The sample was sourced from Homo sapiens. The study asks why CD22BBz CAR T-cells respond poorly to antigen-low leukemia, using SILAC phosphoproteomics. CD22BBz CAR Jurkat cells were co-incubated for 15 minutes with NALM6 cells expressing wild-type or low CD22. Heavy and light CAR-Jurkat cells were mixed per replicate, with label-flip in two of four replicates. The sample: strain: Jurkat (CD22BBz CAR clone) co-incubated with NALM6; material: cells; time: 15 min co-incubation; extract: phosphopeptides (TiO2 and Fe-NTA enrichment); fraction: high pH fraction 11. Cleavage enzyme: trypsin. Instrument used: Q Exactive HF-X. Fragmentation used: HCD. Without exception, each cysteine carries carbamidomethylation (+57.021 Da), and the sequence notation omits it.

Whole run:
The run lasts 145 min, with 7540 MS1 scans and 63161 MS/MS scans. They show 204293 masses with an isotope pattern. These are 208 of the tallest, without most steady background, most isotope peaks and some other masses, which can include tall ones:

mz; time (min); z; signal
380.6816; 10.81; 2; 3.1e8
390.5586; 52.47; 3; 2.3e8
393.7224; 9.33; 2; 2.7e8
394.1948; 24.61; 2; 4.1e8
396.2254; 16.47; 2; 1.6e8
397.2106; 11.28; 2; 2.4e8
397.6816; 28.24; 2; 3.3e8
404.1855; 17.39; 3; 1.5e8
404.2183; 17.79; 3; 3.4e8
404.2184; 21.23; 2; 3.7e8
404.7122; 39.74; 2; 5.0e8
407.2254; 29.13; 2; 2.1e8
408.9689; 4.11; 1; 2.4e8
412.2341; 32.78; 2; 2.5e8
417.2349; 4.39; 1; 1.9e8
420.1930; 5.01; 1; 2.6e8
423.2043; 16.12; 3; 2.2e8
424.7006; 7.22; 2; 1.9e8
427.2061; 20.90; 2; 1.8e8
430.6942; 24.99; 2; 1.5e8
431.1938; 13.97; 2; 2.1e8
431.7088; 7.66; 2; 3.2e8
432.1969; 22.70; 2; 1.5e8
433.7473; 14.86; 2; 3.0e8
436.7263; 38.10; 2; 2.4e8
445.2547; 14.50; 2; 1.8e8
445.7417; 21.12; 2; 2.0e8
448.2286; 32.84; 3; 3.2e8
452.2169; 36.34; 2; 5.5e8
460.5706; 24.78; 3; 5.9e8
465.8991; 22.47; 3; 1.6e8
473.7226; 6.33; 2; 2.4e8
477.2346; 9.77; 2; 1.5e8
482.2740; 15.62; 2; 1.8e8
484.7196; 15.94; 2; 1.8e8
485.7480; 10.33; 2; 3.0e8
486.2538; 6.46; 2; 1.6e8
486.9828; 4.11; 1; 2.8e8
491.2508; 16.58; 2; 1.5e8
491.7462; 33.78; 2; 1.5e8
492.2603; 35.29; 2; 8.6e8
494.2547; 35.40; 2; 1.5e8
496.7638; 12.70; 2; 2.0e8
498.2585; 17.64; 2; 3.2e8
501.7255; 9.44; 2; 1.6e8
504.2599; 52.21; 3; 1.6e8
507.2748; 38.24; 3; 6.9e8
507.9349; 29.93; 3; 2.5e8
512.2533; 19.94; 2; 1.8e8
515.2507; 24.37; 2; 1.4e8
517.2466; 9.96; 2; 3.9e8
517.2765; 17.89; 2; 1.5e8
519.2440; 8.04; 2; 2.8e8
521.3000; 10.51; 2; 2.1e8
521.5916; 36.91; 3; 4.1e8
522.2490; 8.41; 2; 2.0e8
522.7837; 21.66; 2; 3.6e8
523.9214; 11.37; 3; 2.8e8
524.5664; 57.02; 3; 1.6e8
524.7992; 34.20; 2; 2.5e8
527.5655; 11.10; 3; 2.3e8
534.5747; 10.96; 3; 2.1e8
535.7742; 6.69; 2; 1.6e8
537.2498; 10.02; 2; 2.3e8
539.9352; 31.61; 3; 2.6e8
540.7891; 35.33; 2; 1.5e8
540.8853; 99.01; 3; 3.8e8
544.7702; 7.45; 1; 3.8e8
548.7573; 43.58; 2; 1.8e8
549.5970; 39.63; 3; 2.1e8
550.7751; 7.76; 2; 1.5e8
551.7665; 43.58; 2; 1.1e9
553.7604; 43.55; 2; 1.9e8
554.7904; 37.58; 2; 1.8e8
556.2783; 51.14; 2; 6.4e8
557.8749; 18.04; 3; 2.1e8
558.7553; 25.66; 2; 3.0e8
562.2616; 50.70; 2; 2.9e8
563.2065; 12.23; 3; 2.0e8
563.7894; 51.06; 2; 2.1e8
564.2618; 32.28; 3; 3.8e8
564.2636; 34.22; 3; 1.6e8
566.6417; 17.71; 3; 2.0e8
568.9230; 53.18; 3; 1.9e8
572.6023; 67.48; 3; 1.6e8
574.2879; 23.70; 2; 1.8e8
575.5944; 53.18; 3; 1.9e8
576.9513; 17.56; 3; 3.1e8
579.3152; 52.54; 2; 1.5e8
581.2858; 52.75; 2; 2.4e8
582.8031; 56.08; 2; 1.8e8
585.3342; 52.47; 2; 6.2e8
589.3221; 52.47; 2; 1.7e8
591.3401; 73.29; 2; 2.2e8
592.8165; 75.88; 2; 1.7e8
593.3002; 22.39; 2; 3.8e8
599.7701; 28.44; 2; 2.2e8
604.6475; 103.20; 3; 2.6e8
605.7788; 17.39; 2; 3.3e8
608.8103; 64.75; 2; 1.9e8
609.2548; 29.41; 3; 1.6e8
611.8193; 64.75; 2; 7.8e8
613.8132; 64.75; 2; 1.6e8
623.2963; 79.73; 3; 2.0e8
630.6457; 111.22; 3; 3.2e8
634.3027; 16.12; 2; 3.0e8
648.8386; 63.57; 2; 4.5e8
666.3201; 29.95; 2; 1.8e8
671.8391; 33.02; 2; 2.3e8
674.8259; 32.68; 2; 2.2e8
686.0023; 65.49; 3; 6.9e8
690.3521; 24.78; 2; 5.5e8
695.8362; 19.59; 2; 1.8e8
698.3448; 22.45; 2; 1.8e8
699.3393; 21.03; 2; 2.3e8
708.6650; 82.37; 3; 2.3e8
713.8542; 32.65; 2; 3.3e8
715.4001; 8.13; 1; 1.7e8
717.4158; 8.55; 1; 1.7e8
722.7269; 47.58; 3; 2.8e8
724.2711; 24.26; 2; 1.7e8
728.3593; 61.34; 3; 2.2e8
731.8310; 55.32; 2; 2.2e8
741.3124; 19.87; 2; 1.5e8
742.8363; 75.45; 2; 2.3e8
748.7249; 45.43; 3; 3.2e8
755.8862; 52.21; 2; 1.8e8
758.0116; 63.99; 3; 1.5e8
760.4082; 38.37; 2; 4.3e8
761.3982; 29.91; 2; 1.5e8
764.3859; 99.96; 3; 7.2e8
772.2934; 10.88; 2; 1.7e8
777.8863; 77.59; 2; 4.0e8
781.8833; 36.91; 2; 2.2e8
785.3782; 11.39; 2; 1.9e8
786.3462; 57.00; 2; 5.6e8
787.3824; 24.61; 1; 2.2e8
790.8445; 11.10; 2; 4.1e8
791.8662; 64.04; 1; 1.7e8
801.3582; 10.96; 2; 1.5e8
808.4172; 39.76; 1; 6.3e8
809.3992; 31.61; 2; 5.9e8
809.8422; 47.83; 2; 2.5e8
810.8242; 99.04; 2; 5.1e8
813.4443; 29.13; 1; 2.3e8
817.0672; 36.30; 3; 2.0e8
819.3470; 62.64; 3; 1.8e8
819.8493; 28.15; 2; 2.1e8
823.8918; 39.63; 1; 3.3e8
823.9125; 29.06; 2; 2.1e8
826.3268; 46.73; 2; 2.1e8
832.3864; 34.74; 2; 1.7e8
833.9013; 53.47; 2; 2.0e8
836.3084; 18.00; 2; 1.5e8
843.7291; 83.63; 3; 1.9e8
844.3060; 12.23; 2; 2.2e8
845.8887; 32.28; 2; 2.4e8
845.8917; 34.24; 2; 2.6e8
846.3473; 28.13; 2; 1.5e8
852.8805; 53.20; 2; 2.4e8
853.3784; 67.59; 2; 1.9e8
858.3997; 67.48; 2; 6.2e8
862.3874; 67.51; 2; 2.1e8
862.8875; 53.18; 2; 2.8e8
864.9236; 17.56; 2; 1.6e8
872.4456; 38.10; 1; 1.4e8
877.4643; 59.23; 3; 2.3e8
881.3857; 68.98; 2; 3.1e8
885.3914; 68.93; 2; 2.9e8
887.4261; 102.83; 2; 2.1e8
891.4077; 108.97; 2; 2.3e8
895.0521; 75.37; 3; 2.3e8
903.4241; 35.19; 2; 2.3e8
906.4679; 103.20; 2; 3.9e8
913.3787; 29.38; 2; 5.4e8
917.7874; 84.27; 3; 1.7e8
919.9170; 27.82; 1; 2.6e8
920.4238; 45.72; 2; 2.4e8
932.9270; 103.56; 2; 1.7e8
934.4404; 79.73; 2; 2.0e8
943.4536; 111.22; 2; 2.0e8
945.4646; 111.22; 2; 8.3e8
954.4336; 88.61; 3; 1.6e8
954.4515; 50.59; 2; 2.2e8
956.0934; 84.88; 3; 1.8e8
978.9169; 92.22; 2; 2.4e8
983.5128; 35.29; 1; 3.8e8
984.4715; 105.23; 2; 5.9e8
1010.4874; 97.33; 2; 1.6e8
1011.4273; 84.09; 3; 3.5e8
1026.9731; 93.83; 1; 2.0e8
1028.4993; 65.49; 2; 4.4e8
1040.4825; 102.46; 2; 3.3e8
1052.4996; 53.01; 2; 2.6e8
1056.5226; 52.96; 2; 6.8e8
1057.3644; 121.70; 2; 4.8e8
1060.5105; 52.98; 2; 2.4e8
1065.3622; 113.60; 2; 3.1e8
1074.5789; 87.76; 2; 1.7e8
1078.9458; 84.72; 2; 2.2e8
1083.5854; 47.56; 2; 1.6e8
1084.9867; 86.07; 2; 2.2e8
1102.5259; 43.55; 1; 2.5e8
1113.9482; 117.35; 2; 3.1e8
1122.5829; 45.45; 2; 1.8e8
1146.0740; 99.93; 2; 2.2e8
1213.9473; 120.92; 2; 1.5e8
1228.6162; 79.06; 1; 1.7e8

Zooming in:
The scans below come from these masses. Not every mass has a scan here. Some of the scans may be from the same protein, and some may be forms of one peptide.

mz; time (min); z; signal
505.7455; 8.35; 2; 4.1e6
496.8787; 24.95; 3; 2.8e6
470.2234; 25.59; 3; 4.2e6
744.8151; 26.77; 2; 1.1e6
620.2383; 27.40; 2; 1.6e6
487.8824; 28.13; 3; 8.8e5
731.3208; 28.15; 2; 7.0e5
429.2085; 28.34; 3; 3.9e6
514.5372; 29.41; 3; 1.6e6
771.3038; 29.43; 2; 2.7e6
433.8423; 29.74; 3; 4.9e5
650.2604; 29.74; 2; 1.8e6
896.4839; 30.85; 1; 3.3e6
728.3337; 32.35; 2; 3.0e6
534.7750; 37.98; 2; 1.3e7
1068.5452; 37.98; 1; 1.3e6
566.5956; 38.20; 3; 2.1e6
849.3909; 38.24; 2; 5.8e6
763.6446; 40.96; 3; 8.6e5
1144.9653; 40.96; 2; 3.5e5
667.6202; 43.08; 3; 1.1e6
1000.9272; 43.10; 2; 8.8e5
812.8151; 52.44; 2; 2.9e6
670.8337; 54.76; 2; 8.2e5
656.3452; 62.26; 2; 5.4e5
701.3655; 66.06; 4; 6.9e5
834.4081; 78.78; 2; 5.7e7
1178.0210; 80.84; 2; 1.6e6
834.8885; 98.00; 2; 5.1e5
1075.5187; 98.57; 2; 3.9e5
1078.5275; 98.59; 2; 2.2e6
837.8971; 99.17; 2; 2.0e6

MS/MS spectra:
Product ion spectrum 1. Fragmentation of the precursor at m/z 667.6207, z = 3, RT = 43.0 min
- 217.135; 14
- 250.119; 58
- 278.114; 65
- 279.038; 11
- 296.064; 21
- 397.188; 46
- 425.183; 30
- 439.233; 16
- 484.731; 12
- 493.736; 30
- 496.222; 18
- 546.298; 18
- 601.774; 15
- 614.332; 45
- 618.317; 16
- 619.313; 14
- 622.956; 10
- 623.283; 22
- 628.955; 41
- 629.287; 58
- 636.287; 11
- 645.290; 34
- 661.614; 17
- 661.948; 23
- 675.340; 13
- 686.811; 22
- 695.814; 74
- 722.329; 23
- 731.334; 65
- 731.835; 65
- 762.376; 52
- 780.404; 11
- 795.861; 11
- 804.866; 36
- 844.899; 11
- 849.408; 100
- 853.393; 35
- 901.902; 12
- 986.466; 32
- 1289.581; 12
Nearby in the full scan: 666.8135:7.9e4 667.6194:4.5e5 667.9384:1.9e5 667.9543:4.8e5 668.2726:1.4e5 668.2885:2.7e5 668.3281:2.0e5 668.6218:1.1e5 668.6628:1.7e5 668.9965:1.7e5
Ion assignments:
279.038 → b2-NH3
296.064 → b2
484.731 → y9-H2O 2+
493.736 → y9 2+
546.298 → y5
601.774 → y11 2+
636.287 → y12-H2O 2+
645.290 → y12 2+
661.614 → p-H2O 3+
661.948 → p-NH3 3+
675.340 → y6
686.811 → y13-H2O 2+
695.814 → y13 2+
722.329 → y14-H2O 2+
731.334 → y14 2+
731.835 → y14 2+ isotope
762.376 → y7
795.861 → y15-H2O 2+
804.866 → y15 2+
849.408 → y8
853.393 → y16 2+
986.466 → y9
1289.581 → y12
ID: QS(+79.97)PFATSSEHSSENGSLR
Assignment confidence: 0.99

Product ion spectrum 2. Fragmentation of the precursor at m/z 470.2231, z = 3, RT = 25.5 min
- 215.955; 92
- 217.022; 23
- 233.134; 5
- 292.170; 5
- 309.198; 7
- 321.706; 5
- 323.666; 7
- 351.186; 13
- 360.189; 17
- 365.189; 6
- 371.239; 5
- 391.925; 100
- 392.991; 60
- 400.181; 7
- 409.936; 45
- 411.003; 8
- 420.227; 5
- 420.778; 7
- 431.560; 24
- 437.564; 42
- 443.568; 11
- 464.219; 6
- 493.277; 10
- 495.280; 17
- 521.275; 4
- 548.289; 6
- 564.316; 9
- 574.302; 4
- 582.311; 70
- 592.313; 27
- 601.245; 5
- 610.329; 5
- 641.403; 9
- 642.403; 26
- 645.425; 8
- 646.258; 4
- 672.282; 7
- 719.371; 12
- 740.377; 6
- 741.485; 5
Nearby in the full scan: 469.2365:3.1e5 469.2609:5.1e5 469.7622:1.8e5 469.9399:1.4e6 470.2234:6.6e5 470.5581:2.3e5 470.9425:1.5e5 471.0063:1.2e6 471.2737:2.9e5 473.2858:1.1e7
Ion assignments:
233.134 → b2-NH3
292.170 → y2-NH3
309.198 → y2
351.186 → y5-H2O 2+
360.189 → y5 2+
365.189 → b7-H3PO4 2+
420.227 → b4-H3PO4
437.564 → p-H3PO4 3+
464.219 → p-H2O 3+
495.280 → y3
521.275 → b5-H3PO4
582.311 → y4
592.313 → b6-H3PO4
601.245 → b5-H2O
672.282 → b6-H2O
719.371 → y5
ID: SR(+6.02)S(+79.97)TTAHSWQR(+6.02)
Assignment confidence: 0.50
Alternatives: SR(+6.02)ST(+79.97)TAHSWQR(+6.02) - 0.25; S(+79.97)R(+6.02)STTAHSWQR(+6.02) - 0.10; SR(+6.02)STT(+79.97)AHSWQR(+6.02) - 0.10
The peaks do not settle the modification site.

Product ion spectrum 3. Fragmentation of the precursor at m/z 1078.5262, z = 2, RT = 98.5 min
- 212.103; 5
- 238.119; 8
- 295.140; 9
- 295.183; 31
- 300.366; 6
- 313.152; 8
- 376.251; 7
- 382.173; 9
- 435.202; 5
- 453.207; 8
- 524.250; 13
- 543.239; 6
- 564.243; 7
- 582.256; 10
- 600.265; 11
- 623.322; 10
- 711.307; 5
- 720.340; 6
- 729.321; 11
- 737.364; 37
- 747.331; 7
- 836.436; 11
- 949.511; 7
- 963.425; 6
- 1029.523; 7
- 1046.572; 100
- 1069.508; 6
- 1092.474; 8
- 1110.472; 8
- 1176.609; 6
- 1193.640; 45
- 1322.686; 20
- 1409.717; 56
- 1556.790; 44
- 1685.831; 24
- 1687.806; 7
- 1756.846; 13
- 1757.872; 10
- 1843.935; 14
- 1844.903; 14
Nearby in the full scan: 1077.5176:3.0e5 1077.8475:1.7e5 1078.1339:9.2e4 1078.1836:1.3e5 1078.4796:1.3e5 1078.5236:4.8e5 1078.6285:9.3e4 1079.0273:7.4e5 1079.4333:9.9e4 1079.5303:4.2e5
Ion assignments:
212.103 → b3
295.140 → b4-H2O
295.183 → y2
313.152 → b4
382.173 → b5-H2O
453.207 → b6-H2O
524.250 → y4
543.239 → int(PGTSAE)
582.256 → b7-H2O
600.265 → b7
623.322 → y5
720.340 → y6-NH3
729.321 → b8-H2O
737.364 → y6
747.331 → b8
836.436 → y7
949.511 → y8
1046.572 → y9
1069.508 → p-H2O 2+
1092.474 → b11-H2O
1110.472 → b11
1176.609 → y10-NH3
1193.640 → y10
1322.686 → y11
1409.717 → y12
1556.790 → y13
1685.831 → y14
1756.846 → y15
ID: GPGTSAEFSEFPLVNVNDNR(+6.02)
Assignment confidence: 0.99

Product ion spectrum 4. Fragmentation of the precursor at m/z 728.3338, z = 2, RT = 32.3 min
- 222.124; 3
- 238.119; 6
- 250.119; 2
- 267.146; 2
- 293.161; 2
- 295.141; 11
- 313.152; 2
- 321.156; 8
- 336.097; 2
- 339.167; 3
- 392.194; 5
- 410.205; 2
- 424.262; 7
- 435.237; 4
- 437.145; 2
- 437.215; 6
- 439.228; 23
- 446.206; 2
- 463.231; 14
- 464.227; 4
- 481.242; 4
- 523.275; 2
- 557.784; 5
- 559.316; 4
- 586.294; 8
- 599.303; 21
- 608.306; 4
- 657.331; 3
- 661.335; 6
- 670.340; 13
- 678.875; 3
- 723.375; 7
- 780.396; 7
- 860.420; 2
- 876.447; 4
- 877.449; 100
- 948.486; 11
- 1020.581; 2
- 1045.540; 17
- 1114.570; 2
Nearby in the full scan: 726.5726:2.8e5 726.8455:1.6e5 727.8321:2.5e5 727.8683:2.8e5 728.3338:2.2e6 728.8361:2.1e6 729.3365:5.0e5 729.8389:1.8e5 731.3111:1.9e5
Ion assignments:
313.152 → b4-H3PO4
336.097 → int(S(+79.97)PA)
339.167 → int(PGPS)
410.205 → b5-H3PO4
424.262 → y4
437.145 → int(ATS(+79.97)P)
439.228 → y9 2+
481.242 → b6-H3PO4
523.275 → y11 2+
557.784 → y12-H3PO4 2+
608.306 → y6-H2O
723.375 → y7
780.396 → y8
860.420 → y9-NH3
877.449 → y9
948.486 → y10
1045.540 → y11
1114.570 → y12-H3PO4
ID: AATS(+79.97)PAPGPSDATAR(+6.02)
Assignment confidence: 0.98

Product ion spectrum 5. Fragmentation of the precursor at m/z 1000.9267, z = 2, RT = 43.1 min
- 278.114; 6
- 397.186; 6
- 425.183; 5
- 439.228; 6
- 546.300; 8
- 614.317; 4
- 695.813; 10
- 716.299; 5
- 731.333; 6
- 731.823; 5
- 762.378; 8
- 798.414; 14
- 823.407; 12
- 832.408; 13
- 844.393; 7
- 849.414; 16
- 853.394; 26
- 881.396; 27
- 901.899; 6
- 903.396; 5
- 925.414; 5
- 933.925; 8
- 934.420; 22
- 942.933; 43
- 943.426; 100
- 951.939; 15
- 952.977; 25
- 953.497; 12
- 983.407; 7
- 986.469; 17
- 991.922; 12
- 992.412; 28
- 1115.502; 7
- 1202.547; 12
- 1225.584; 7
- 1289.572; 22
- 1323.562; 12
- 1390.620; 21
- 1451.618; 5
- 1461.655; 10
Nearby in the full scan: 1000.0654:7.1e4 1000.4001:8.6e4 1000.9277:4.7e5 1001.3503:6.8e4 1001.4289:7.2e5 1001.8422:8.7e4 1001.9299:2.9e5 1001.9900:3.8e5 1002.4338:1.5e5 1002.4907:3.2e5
The same neutral mass as scan 1, in a different charge state and at about the same time. Shared peaks include scan 1's y5, y7, y8, y9, y12, y13 2+, y14 2+ and y16 2+.
Ion assignments:
546.300 → y5
695.813 → y13 2+
731.333 → y14 2+
762.378 → y7
844.393 → y16-H2O 2+
849.414 → y8
853.394 → y16 2+
951.939 → p-H3PO4 2+
986.469 → y9
991.922 → p-H2O 2+
992.412 → p-NH3 2+
1115.502 → y10
1202.547 → y11
1289.572 → y12
1390.620 → y13
1461.655 → y14
ID: QS(+79.97)PFATSSEHSSENGSLR
Assignment confidence: 0.99

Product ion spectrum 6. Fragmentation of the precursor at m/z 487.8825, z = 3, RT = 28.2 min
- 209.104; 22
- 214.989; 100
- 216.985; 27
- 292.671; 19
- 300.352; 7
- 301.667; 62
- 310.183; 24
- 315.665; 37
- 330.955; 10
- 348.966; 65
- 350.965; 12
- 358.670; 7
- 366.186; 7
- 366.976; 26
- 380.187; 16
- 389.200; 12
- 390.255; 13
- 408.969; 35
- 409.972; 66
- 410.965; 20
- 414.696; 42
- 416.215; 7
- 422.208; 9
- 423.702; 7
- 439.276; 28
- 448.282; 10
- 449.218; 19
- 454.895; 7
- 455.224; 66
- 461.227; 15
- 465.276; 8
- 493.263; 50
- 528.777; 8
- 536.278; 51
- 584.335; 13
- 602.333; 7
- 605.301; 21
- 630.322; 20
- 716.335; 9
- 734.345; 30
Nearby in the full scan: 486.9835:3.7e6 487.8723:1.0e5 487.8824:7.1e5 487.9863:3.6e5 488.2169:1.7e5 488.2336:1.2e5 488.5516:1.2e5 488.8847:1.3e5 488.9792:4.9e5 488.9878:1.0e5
Ion assignments:
310.183 → y2
315.665 → b5 2+
380.187 → b6 2+
414.696 → b7-H3PO4 2+
455.224 → p-H3PO4 3+
493.263 → b4
536.278 → y4
605.301 → y5-H3PO4
630.322 → b5
734.345 → y6-H3PO4
ID: R(+6.02)SWGHES(+79.97)PEER(+6.02)
Assignment confidence: 0.99

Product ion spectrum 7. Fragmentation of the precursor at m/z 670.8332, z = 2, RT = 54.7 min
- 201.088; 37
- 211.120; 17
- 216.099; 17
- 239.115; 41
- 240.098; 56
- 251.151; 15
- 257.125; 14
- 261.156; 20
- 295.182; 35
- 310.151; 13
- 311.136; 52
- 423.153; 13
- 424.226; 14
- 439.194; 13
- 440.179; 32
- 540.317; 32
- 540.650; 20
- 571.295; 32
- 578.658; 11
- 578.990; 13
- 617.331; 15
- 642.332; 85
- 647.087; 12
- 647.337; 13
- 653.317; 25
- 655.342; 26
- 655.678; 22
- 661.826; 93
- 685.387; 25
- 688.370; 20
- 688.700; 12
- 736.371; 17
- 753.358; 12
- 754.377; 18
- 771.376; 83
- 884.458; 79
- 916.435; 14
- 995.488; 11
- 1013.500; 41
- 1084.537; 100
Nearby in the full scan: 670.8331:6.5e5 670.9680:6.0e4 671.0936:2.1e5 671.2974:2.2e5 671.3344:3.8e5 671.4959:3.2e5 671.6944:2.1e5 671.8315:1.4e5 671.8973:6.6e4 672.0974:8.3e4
Ion assignments:
201.088 → int(AE)
239.115 → b2-H2O
240.098 → b2-NH3
257.125 → b2
295.182 → y2
310.151 → b3-H2O
311.136 → b3-NH3
424.226 → y3
439.194 → b4-H2O
440.179 → b4-NH3
571.295 → y4
642.332 → y5
661.826 → p-H2O 2+
753.358 → y6-H2O
771.376 → y6
884.458 → y7
995.488 → y8-H2O
1013.500 → y8
1084.537 → y9
ID: QQAELEAFENR(+6.02)
Assignment confidence: 0.99

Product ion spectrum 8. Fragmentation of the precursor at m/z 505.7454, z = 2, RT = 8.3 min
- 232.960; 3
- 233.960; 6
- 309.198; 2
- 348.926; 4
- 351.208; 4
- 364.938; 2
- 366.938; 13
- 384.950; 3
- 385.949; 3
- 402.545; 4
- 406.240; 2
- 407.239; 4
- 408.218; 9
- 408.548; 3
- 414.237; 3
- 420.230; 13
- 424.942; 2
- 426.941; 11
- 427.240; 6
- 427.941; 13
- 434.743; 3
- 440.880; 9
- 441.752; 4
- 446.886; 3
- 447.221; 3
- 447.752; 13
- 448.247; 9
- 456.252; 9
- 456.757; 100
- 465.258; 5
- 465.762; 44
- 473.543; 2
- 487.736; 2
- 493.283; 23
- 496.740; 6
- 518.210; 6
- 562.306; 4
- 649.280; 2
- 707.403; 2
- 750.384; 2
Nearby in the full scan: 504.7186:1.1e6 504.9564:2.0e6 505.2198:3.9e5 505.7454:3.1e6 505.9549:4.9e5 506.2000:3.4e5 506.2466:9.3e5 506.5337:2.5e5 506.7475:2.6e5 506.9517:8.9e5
Ion assignments: none made
ID: no reliable match

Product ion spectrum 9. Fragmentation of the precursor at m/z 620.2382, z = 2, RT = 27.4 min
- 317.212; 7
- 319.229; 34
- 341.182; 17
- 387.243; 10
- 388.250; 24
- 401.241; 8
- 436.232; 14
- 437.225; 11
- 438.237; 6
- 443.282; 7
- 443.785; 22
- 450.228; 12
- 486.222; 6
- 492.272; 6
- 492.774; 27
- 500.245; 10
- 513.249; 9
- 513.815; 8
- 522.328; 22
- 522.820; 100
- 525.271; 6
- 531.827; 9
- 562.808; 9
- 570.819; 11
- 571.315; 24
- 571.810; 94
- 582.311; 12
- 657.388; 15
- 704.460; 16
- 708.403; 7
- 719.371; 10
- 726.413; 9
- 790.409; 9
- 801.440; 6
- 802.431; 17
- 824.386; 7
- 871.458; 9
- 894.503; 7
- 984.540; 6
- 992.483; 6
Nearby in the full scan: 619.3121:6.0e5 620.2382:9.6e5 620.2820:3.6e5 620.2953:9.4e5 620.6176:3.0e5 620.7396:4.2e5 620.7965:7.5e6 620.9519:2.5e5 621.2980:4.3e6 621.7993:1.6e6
Ion assignments:
437.225 → y7-H3PO4 2+
486.222 → y7 2+
582.311 → y4
719.371 → y5
790.409 → y6
ID: S(+79.97)TT(+79.97)AHSWQR(+6.02)
Assignment confidence: 0.55
Alternatives: ST(+79.97)T(+79.97)AHSWQR(+6.02) - 0.15
The peaks do not settle the modification site.

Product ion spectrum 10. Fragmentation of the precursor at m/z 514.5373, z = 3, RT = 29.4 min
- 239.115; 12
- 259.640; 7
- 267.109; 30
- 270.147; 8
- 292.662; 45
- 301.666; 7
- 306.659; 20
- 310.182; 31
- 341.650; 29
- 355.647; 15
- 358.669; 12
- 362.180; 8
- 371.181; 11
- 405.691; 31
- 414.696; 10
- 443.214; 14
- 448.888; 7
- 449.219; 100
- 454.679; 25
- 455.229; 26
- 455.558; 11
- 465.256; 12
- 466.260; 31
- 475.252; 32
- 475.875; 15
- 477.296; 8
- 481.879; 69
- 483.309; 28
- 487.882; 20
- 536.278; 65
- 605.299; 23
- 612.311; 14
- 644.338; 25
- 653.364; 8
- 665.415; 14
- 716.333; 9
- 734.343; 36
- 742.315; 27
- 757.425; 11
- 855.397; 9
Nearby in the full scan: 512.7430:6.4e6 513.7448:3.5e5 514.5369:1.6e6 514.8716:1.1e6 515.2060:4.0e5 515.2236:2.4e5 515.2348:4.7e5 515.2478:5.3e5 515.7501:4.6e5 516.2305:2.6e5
Relative to scan 6, this peptide measures about 79.96 Da heavier. Recurring here: that scan's y2 and y4. Shifted by that mass, divided by the ion's charge: that scan's b5 2+ to 355.647.
Ion assignments:
259.640 → y4-H2O 2+
306.659 → b5-H3PO4 2+
310.182 → y2
355.647 → b5 2+
371.181 → b6-H3PO4 2+
454.679 → b7-H3PO4 2+
475.252 → b4-H3PO4
481.879 → p-H3PO4 3+
536.278 → y4
605.299 → y5-H3PO4
612.311 → b5-H3PO4
734.343 → y6-H3PO4
ID: R(+6.02)S(+79.97)WGHES(+79.97)PEER(+6.02)
Assignment confidence: 0.99

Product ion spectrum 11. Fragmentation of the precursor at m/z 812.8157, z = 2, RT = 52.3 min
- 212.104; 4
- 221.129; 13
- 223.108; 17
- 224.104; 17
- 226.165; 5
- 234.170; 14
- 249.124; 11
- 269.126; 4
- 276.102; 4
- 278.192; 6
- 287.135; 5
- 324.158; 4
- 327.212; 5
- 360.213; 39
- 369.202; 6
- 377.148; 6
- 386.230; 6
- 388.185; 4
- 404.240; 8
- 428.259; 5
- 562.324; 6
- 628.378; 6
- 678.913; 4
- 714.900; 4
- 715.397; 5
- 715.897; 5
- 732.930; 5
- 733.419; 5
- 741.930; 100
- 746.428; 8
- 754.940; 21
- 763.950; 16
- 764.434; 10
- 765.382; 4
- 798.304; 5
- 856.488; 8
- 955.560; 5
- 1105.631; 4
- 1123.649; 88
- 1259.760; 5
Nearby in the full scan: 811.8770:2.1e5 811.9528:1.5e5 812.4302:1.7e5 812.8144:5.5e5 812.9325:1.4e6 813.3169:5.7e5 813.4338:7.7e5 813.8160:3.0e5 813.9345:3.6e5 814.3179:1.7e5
Ion assignments:
212.104 → b3-CH4SO
223.108 → y2
276.102 → b3
324.158 → y3
377.148 → b4
ID: AGM(+15.99)TSS(+79.97)PDATTGQTFG
Assignment confidence: 0.50
Alternatives: AGM(+15.99)TSSPDAT(+79.97)TGQTFG - 0.15; AGM(+15.99)TSSPDATT(+79.97)GQTFG - 0.10; AGM(+15.99)TS(+79.97)SPDATTGQTFG - 0.10
The peaks do not settle the modification site.

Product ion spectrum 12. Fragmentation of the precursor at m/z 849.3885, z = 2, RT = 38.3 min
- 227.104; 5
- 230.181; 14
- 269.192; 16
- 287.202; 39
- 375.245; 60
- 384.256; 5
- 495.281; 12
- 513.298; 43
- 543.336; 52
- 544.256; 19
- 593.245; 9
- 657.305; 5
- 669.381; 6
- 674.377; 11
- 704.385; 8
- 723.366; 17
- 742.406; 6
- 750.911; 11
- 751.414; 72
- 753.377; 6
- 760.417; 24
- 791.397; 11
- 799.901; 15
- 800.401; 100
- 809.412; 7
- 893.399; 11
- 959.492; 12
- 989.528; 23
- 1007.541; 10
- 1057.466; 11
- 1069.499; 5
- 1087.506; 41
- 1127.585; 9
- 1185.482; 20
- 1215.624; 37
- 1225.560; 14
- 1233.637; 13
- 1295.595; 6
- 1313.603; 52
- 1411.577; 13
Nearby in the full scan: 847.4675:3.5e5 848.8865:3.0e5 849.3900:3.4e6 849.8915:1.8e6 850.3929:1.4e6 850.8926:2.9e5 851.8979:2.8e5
Ion assignments:
227.104 → int(PE)
230.181 → int(PK(+4.03))
269.192 → b3-H2O
287.202 → b3
375.245 → y3
384.256 → b4
513.298 → b5
543.336 → y5
544.256 → y11-H3PO4 2+
593.245 → y11 2+
657.305 → y13-H3PO4 2+
669.381 → y7-H3PO4
723.366 → y14-H3PO4 2+
800.401 → p-H3PO4 2+
893.399 → y9-H3PO4
1057.466 → b11-H3PO4
1087.506 → y11-H3PO4
1185.482 → y11
1225.560 → b13-H3PO4
1313.603 → y13-H3PO4
1411.577 → y13
ID: GPK(+4.03)PEPPGS(+79.97)GS(+79.97)PAPPR(+6.02)
Assignment confidence: 0.99

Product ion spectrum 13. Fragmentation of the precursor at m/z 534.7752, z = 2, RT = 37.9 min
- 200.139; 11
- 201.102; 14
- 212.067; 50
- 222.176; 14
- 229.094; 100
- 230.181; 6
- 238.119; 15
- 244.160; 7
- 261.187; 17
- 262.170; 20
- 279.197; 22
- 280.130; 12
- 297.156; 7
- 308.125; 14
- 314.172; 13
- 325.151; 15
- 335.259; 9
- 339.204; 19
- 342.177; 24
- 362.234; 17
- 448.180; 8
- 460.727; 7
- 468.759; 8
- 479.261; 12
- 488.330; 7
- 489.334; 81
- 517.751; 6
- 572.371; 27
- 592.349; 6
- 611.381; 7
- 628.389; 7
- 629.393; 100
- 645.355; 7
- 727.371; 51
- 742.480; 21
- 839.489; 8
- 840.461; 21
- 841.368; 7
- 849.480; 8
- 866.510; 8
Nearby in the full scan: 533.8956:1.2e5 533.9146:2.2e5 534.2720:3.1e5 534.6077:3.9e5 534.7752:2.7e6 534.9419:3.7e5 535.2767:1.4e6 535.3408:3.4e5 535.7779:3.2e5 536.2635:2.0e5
Ion assignments:
212.067 → b2-NH3
229.094 → b2
261.187 → y2-H2O
262.170 → y2-NH3
279.197 → y2
325.151 → b3-NH3
339.204 → int(PLQ)
342.177 → b3
489.334 → y4
572.371 → y5-H3PO4
629.393 → y6-H3PO4
727.371 → y6
742.480 → y7-H3PO4
840.461 → y7
ID: NNLGT(+79.97)PLQK(+4.03)
Assignment confidence: 0.99

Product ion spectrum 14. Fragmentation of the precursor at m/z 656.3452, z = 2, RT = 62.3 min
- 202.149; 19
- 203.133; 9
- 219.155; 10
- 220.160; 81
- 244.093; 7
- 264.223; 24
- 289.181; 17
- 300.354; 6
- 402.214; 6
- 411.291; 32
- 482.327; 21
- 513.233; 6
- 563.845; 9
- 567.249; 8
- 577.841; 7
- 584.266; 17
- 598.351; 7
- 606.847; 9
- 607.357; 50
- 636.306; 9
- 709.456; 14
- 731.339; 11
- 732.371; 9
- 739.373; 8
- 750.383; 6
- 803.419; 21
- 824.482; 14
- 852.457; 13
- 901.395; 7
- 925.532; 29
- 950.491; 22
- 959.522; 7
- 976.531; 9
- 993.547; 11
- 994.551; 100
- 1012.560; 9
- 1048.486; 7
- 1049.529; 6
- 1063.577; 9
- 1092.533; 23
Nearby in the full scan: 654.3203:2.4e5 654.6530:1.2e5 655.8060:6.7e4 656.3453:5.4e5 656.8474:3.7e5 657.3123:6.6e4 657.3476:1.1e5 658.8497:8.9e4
Ion assignments:
202.149 → b2-H2O
203.133 → b2-NH3
220.160 → b2
264.223 → y2
289.181 → b3-H3PO4
402.214 → b8-H3PO4 2+
411.291 → y3
482.327 → y4
563.845 → y10-H3PO4 2+
607.357 → p-H3PO4 2+
709.456 → y6
803.419 → b8-H3PO4
824.482 → y7
901.395 → b8
925.532 → y8
950.491 → b9-H3PO4
994.551 → y9-H3PO4
1063.577 → b10-H3PO4
1092.533 → y9
ID: SK(+4.03)S(+79.97)TDNLAFLK(+4.03)
Assignment confidence: 0.98

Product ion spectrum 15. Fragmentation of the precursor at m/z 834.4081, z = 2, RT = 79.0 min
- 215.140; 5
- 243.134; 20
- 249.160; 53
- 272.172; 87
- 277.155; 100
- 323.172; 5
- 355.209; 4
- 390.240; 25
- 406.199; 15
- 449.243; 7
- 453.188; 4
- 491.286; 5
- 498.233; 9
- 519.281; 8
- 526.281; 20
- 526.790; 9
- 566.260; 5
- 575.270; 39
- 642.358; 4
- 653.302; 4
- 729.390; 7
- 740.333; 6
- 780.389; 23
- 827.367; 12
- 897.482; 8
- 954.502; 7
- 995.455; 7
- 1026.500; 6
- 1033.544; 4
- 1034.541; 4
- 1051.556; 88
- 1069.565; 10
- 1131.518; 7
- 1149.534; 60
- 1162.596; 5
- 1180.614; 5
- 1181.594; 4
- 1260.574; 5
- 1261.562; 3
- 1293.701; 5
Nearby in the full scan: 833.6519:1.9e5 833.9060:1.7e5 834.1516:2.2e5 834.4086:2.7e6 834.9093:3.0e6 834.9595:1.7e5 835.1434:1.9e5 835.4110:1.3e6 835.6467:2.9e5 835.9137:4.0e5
Ion assignments:
215.140 → int(LE-CO)
243.134 → int(LE)
249.160 → a2
272.172 → y2
277.155 → b2
323.172 → int(PGPA)
355.209 → y3-H3PO4
390.240 → b3
406.199 → int(YLE)
449.243 → y9-H3PO4 2+
453.188 → y3
491.286 → a4
498.233 → y9 2+
519.281 → b4
526.281 → y11-H3PO4 2+
575.270 → y11 2+
642.358 → y6-H3PO4
653.302 → y5
729.390 → y7-H3PO4
740.333 → y6
827.367 → y7
897.482 → y9-H3PO4
954.502 → y10-H3PO4
995.455 → y9
1051.556 → y11-H3PO4
1131.518 → y11-H2O
1149.534 → y11
1260.574 → y12-H2O
ID: IYLEPGPASSSLT(+79.97)PR
Assignment confidence: 0.99

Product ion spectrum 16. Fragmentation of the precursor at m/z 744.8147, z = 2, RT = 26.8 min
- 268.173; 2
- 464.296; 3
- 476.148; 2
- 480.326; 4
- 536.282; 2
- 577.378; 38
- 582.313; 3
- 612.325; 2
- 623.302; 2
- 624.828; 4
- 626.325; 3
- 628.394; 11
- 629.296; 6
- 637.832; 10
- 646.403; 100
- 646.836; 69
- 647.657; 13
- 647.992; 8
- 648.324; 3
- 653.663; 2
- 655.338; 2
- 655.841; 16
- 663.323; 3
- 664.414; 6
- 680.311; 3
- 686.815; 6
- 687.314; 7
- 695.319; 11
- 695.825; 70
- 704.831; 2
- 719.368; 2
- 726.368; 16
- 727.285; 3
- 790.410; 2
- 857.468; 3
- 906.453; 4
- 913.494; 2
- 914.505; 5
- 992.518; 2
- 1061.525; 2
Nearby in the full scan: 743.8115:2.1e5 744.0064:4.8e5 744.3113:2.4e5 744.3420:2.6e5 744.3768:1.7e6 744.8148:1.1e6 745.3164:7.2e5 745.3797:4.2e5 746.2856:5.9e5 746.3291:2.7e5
Ion assignments:
582.313 → y4
612.325 → y10-H3PO4 2+
695.825 → p-H3PO4 2+
719.368 → y5
790.410 → y6
1061.525 → y9-H3PO4
ID: S(+79.97)R(+6.02)STT(+79.97)AHSWQR(+6.02)
Assignment confidence: 0.40
Alternatives: S(+79.97)R(+6.02)S(+79.97)TTAHSWQR(+6.02) - 0.30; S(+79.97)R(+6.02)ST(+79.97)TAHSWQR(+6.02) - 0.20
The peaks do not settle the modification site.

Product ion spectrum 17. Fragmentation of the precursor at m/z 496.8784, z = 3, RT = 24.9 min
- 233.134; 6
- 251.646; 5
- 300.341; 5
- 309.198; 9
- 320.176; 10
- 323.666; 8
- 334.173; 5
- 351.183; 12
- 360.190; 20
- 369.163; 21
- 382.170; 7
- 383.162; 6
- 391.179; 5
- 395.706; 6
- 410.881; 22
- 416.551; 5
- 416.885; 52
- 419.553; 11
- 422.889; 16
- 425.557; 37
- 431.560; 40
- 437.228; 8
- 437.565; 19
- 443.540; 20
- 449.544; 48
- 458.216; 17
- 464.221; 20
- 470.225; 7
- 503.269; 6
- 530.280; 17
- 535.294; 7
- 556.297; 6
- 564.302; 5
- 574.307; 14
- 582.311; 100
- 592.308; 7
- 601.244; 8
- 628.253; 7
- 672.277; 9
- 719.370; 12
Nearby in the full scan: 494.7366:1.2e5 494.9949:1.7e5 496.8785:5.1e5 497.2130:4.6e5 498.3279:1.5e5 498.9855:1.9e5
Ion assignments:
233.134 → b2-NH3
309.198 → y2
351.183 → y5-H2O 2+
360.190 → y5 2+
395.706 → y6 2+
437.228 → y7-H3PO4 2+
464.221 → p-H3PO4 3+
564.302 → y4-H2O
582.311 → y4
601.244 → b5-H3PO4
672.277 → b6-H3PO4
719.370 → y5
ID: SR(+6.02)S(+79.97)TT(+79.97)AHSWQR(+6.02)
Assignment confidence: 0.20
Alternatives: S(+79.97)R(+6.02)STT(+79.97)AHSWQR(+6.02) - 0.15; SR(+6.02)ST(+79.97)T(+79.97)AHSWQR(+6.02) - 0.15; S(+79.97)R(+6.02)S(+79.97)TTAHSWQR(+6.02) - 0.05
The peaks do not settle the modification site.

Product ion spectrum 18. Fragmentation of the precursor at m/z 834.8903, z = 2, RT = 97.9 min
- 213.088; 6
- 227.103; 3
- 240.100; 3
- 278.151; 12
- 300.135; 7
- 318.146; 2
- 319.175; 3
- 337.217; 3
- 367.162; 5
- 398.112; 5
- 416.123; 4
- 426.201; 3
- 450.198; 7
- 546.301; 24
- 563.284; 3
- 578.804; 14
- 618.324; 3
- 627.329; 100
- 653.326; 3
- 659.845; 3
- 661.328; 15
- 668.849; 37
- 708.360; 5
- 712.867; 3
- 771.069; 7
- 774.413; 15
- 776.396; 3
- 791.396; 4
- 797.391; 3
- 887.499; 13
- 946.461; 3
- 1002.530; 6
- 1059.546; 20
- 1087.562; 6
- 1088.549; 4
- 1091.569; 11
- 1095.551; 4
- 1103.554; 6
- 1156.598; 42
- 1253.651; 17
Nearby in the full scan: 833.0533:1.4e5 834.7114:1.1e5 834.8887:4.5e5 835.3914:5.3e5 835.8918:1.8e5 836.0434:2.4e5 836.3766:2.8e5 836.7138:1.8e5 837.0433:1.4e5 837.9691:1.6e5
Ion assignments:
318.146 → b3-H3PO4
319.175 → y3
367.162 → int(PPGD)
398.112 → b3-H2O
416.123 → b3
546.301 → y6
578.804 → y12 2+
618.324 → y13-H2O 2+
627.329 → y13 2+
661.328 → y7
668.849 → y14-H3PO4 2+
774.413 → y8
797.391 → b8-H3PO4
887.499 → y9
1002.530 → y10
1059.546 → y11
1156.598 → y12
1253.651 → y13
ID: FST(+79.97)PPGDLLDGGLSGR
Assignment confidence: 0.90
Alternatives: FS(+79.97)TPPGDLLDGGLSGR - 0.10
The peaks do not settle the modification site.

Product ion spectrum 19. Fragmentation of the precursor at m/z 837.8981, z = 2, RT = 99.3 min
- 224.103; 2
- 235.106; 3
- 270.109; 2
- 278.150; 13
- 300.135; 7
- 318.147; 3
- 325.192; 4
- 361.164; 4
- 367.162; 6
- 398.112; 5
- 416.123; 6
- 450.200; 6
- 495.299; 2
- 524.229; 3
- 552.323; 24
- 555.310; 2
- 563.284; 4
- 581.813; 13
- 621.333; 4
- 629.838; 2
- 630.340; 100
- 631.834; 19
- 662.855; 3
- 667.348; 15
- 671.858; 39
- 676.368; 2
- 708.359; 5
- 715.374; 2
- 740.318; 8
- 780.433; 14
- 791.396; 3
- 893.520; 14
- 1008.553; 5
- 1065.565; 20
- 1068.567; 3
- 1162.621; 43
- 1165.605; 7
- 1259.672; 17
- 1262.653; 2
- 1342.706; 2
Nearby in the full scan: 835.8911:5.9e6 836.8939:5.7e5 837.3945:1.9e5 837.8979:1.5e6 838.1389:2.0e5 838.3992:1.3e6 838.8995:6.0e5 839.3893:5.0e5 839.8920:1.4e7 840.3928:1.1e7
Relative to scan 18, the neutral mass is about 6.02 Da heavier. Recurring here: that scan's b3. Moved by the same mass: that scan's y3 to 325.192, y6 to 552.323, y7 to 667.348, y8 to 780.433, y9 to 893.520.
Ion assignments:
235.106 → b2
270.109 → int(PGD)
318.147 → b3-H3PO4
325.192 → y3
367.162 → int(PPGD)
398.112 → b3-H2O
416.123 → b3
495.299 → y5
552.323 → y6
581.813 → y12 2+
621.333 → y13-H2O 2+
630.340 → y13 2+
667.348 → y7
671.858 → y14-H3PO4 2+
715.374 → y15-H3PO4 2+
780.433 → y8
893.520 → y9
1008.553 → y10
1065.565 → y11
1162.621 → y12
1259.672 → y13
1342.706 → y14-H3PO4
ID: FST(+79.97)PPGDLLDGGLSGR(+6.02)
Assignment confidence: 0.99

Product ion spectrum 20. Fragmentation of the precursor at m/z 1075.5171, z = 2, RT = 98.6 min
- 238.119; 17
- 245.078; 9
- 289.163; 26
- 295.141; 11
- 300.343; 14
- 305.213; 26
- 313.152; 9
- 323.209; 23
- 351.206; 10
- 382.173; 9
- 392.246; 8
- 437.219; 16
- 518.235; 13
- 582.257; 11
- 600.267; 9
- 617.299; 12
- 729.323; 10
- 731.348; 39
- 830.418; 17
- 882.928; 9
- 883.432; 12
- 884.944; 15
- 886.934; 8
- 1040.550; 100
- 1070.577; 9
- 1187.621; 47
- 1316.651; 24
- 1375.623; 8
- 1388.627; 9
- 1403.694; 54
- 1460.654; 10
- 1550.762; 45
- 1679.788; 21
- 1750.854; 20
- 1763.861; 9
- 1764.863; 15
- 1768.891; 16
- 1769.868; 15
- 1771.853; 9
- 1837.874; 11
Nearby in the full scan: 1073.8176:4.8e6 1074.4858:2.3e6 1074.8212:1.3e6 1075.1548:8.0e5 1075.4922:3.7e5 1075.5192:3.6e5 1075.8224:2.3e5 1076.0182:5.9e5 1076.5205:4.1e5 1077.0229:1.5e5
Against scan 3, this peptide measures about 6.02 Da lighter. Shared peaks include that scan's b4 and b7. Shifted by that mass: scan 3's y2 to 289.163, y4 to 518.235, y5 to 617.299, y6 to 731.348, y7 to 830.418.
Ion assignments:
289.163 → y2
295.141 → b4-H2O
313.152 → b4
382.173 → b5-H2O
518.235 → y4
582.257 → b7-H2O
600.267 → b7
617.299 → y5
729.323 → b8-H2O
731.348 → y6
830.418 → y7
1040.550 → y9
1187.621 → y10
1316.651 → y11
1403.694 → y12
1550.762 → y13
1679.788 → y14
1750.854 → y15
1837.874 → y16
ID: GPGTSAEFSEFPLVNVNDNR
Assignment confidence: 0.99

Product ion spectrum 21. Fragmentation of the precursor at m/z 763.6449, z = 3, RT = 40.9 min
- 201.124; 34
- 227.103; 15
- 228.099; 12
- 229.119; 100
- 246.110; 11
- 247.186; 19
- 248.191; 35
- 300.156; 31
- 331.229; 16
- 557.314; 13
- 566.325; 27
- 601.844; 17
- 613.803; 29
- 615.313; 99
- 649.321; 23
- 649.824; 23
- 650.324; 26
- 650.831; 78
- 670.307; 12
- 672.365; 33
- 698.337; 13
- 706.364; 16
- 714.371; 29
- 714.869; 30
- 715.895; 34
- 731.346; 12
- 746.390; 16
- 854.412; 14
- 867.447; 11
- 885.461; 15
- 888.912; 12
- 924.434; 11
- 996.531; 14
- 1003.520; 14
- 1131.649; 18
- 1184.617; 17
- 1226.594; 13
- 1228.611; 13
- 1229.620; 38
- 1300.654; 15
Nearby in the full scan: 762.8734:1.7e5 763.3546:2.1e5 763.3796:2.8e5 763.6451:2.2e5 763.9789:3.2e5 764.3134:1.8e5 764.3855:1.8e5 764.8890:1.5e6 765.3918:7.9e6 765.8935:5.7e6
Ion assignments:
228.099 → b3-H2O
246.110 → b3
557.314 → y5-NH3
615.313 → y13-NH3 2+
672.365 → y14 2+
854.412 → y18-H3PO4 2+
996.531 → y11
1229.620 → y13-NH3
ID: SGTAS(+79.97)GGS(+79.97)T(+79.97)PHLGGPGPGRPSSK
Assignment confidence: 0.45
Alternatives: S(+79.97)GTASGGS(+79.97)T(+79.97)PHLGGPGPGRPSSK - 0.05
The peaks do not settle the modification site.

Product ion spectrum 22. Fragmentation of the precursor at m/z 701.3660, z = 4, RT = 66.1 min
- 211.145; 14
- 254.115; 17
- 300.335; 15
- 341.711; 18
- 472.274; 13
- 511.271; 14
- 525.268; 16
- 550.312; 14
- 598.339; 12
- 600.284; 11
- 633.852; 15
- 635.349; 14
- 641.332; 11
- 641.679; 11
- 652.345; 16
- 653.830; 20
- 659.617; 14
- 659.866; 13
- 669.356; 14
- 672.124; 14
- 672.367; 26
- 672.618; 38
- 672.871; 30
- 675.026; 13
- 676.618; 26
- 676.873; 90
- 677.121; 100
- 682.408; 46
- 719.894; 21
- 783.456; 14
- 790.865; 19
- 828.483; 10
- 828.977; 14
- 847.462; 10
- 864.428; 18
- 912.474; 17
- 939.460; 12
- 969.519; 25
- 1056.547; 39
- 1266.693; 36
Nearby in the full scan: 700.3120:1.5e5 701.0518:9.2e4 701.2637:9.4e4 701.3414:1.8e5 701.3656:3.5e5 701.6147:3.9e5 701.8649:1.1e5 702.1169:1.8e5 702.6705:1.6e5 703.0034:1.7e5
Ion assignments:
211.145 → int(PL)
254.115 → b3-H3PO4
341.711 → y6 2+
472.274 → y4
525.268 → b11-H3PO4 2+
598.339 → y17 3+
633.852 → y12 2+
653.830 → b14-H3PO4 2+
659.617 → y26 4+
659.866 → y26 4+ isotope
676.873 → p-H3PO4 4+
677.121 → p-H3PO4 4+ isotope
682.408 → y6
719.894 → b15-H3PO4 2+
783.456 → y7
828.483 → y16 2+
912.474 → b10-H3PO4
969.519 → y9
1056.547 → y10
1266.693 → y12
ID: S(+79.97)PSGDR(+6.02)PAVGHSGLK(+4.03)PLSGETPLSAYK(+4.03)
Assignment confidence: 0.75
Alternatives: SPS(+79.97)GDR(+6.02)PAVGHSGLK(+4.03)PLSGETPLSAYK(+4.03) - 0.10
The peaks do not settle the modification site.

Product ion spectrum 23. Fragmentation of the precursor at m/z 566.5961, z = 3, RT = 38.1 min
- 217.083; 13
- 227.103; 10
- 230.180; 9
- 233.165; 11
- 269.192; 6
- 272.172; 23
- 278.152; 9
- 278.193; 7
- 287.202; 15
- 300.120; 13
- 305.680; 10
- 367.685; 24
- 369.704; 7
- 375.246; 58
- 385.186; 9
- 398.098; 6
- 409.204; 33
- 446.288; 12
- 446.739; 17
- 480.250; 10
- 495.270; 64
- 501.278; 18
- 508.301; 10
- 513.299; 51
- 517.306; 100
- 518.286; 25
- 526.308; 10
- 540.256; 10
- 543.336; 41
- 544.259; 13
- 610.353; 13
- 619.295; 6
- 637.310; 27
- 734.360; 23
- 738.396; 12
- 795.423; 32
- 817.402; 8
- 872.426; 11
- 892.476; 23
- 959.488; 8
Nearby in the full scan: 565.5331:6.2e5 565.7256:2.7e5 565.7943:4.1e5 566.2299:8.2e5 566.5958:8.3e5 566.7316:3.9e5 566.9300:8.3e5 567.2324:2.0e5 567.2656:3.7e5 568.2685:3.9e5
Same neutral mass as scan 12, in a different charge state and at about the same time. The peaks in common include scan 12's b3, b5, y3 and y5.
Ion assignments:
269.192 → b3-H2O
272.172 → y5 2+
278.193 → y2
287.202 → b3
305.680 → b6 2+
375.246 → y3
446.288 → y4
513.299 → b5
526.308 → y5-NH3
543.336 → y5
544.259 → y11-H3PO4 2+
610.353 → b6
ID: GPK(+4.03)PEPPGS(+79.97)GS(+79.97)PAPPR(+6.02)
Assignment confidence: 0.90

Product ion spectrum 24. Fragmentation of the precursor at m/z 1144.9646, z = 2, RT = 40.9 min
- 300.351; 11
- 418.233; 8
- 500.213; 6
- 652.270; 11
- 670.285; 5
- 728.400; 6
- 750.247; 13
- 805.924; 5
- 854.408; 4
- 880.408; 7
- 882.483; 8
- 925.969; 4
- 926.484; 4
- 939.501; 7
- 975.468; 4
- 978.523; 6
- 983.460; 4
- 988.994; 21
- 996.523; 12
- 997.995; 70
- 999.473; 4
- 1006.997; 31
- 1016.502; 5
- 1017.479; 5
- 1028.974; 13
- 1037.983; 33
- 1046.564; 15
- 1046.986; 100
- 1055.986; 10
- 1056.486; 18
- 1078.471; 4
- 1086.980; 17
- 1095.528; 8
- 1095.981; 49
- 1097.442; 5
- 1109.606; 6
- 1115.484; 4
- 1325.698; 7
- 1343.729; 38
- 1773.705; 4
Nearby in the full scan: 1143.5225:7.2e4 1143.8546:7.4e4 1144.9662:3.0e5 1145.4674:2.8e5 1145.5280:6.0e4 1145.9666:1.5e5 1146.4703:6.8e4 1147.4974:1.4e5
Ion assignments:
418.233 → y4
500.213 → b7-H3PO4
728.400 → y7
854.408 → y18-H3PO4 2+
882.483 → y9
939.501 → y10
978.523 → y11-H2O
996.523 → y11
1095.981 → p-H3PO4 2+
1109.606 → y12
1325.698 → y14-H2O
1343.729 → y14
1773.705 → b19-H3PO4
ID: S(+79.97)GTASGGS(+79.97)T(+79.97)PHLGGPGPGRPSSK
Assignment confidence: 0.45
Alternatives: SGTAS(+79.97)GGS(+79.97)T(+79.97)PHLGGPGPGRPSSK - 0.15; SGT(+79.97)ASGGS(+79.97)T(+79.97)PHLGGPGPGRPSSK - 0.15; S(+79.97)GTAS(+79.97)GGST(+79.97)PHLGGPGPGRPSSK - 0.05
The peaks do not settle the modification site.

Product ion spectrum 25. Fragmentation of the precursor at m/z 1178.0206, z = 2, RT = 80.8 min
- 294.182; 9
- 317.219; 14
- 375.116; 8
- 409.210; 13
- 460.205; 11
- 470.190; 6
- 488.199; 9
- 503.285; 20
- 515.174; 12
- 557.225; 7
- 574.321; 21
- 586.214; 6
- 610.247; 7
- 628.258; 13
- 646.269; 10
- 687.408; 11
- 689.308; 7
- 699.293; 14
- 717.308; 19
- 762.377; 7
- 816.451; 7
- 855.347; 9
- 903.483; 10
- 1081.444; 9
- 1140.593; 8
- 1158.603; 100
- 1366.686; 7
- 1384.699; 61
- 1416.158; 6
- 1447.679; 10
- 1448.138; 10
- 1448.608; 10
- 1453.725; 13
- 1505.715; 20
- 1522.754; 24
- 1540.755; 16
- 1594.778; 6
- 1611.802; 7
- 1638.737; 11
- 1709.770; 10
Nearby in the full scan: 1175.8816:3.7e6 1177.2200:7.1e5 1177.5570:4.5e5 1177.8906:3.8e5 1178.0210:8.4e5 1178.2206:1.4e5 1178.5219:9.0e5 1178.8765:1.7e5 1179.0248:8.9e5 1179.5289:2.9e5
Ion assignments:
317.219 → y3
375.116 → b4
460.205 → a5
470.190 → b5-H2O
488.199 → b5
503.285 → y5
557.225 → b6-H2O
574.321 → y6
628.258 → b7-H2O
646.269 → b7
687.408 → y7
689.308 → a8
699.293 → b8-H2O
717.308 → b8
816.451 → y8
903.483 → y9
1140.593 → y12-H2O
1158.603 → y12
1366.686 → y14-H2O
1384.699 → y14
1453.725 → y15-H3PO4
1540.755 → y16-H3PO4
1611.802 → y17-H3PO4
1638.737 → y16
1709.770 → y17
ID: SDDGLSAASS(+79.97)PEPGTSELAGEGLK
Assignment confidence: 0.95

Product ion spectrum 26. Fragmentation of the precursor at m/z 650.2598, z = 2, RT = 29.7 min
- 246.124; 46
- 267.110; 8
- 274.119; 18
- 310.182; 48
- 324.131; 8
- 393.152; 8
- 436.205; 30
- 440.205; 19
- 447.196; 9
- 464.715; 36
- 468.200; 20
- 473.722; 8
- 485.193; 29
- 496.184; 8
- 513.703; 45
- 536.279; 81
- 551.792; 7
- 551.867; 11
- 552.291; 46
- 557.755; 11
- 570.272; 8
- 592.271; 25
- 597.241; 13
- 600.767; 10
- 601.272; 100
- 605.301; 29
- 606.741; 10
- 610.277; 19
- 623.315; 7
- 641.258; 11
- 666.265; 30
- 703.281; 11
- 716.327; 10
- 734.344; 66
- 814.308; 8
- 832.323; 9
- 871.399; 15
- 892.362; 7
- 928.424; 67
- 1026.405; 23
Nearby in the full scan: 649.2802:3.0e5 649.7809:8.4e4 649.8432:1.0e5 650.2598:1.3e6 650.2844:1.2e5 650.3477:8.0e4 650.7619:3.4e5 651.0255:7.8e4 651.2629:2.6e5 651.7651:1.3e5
Relative to scan 6, this peptide measures about 162.12 Da lighter. Recurring here: scan 6's y2 and y4. Moved by the same mass: scan 6's b5 to 468.200 (b4 here).
Ion assignments:
246.124 → a2
267.110 → int(HE)
274.119 → b2
310.182 → y2
324.131 → int(GHE)
436.205 → y7-H3PO4 2+
440.205 → a4
464.715 → y8-H3PO4 2+
468.200 → b4
485.193 → y7 2+
513.703 → y8 2+
536.279 → y4
557.755 → y9-H3PO4 2+
597.241 → b5
601.272 → p-H3PO4 2+
605.301 → y5-H3PO4
606.741 → y9 2+
641.258 → p-H2O 2+
666.265 → b6-H3PO4
703.281 → y5
734.344 → y6-H3PO4
814.308 → y6-H2O
832.323 → y6
871.399 → y7-H3PO4
892.362 → b8-H3PO4
928.424 → y8-H3PO4
1026.405 → y8
ID: SWGHES(+79.97)PEER(+6.02)
Assignment confidence: 0.99

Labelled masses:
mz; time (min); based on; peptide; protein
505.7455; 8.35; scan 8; unlabelled; -
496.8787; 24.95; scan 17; SR(+6.02)S(+79.97)TT(+79.97)AHSWQR(+6.02) (only a guess); GPATCH8, if the peptide is right
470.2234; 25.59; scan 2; SR(+6.02)S(+79.97)TTAHSWQR(+6.02) (site uncertain); GPATCH8
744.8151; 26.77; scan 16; S(+79.97)R(+6.02)STT(+79.97)AHSWQR(+6.02) (site uncertain); GPATCH8
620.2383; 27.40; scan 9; S(+79.97)TT(+79.97)AHSWQR(+6.02) (uncertain); GPATCH8, if the peptide is right
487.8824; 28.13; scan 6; R(+6.02)SWGHES(+79.97)PEER(+6.02); GPATCH8
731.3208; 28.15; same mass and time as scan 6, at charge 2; R(+6.02)SWGHES(+79.97)PEER(+6.02); GPATCH8
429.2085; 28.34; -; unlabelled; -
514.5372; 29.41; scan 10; R(+6.02)S(+79.97)WGHES(+79.97)PEER(+6.02); GPATCH8
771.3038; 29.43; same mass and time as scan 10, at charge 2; R(+6.02)S(+79.97)WGHES(+79.97)PEER(+6.02); GPATCH8
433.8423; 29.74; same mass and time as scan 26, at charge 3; SWGHES(+79.97)PEER(+6.02); GPATCH8
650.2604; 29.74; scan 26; SWGHES(+79.97)PEER(+6.02); GPATCH8
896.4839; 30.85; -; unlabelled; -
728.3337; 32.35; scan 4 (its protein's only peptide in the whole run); AATS(+79.97)PAPGPSDATAR(+6.02); ZC3H3 (rests on one peptide)
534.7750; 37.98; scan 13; NNLGT(+79.97)PLQK(+4.03); GPATCH8
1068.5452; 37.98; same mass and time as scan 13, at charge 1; NNLGT(+79.97)PLQK(+4.03); GPATCH8
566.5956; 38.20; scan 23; GPK(+4.03)PEPPGS(+79.97)GS(+79.97)PAPPR(+6.02); GPATCH8
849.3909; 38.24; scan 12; GPK(+4.03)PEPPGS(+79.97)GS(+79.97)PAPPR(+6.02); GPATCH8
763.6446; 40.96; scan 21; SGTAS(+79.97)GGS(+79.97)T(+79.97)PHLGGPGPGRPSSK (only a guess); BCL11B, if the peptide is right
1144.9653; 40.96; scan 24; S(+79.97)GTASGGS(+79.97)T(+79.97)PHLGGPGPGRPSSK (only a guess); BCL11B, if the peptide is right
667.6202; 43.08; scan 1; QS(+79.97)PFATSSEHSSENGSLR; BCL11B
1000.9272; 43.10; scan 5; QS(+79.97)PFATSSEHSSENGSLR; BCL11B
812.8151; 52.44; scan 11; AGM(+15.99)TSS(+79.97)PDATTGQTFG (site uncertain); ZNF148
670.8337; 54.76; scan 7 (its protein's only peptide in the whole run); QQAELEAFENR(+6.02); NFXL1 (rests on one peptide)
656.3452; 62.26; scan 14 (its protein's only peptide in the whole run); SK(+4.03)S(+79.97)TDNLAFLK(+4.03); SPATA13 (rests on one peptide)
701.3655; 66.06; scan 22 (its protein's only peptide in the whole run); S(+79.97)PSGDR(+6.02)PAVGHSGLK(+4.03)PLSGETPLSAYK(+4.03) (site uncertain); ZC3H3 (rests on one peptide)
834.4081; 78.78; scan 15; IYLEPGPASSSLT(+79.97)PR; BCL11B
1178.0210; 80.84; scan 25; SDDGLSAASS(+79.97)PEPGTSELAGEGLK; BCL11B
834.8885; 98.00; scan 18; FST(+79.97)PPGDLLDGGLSGR (site uncertain); BCL11B
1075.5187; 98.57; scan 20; GPGTSAEFSEFPLVNVNDNR; ZNF148
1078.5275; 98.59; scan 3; GPGTSAEFSEFPLVNVNDNR(+6.02); ZNF148
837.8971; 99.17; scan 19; FST(+79.97)PPGDLLDGGLSGR(+6.02); BCL11B

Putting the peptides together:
- Scans 1, 5, 15, 18, 19 and 25: 4 peptides of B-cell lymphoma/leukemia 11B (BCL11B, Q9C0K0). These scans cover residues 248-262, 488-511 and 734-767 of its 894 residues. Scans 21 and 24 may belong here too.
- Scans 2, 6, 10, 12, 13, 16, 23 and 26: 5 peptides of G patch domain-containing protein 8 (GPATCH8, Q9UKJ3). These scans cover residues 289-297, 730-745, 974-984 and 1008-1018 of its 1502 residues. Scans 9 and 17 may belong here too.
- Scans 3, 11 and 20: 2 peptides of Zinc finger protein 148 (ZNF148, Q9UQR1). These scans cover residues 759-794 of its 794 residues.
- Scans 4 and 22: 2 peptides of Zinc finger CCCH domain-containing protein 3 (ZC3H3, Q8IXZ2). These scans cover residues 414-440 and 807-821 of its 948 residues.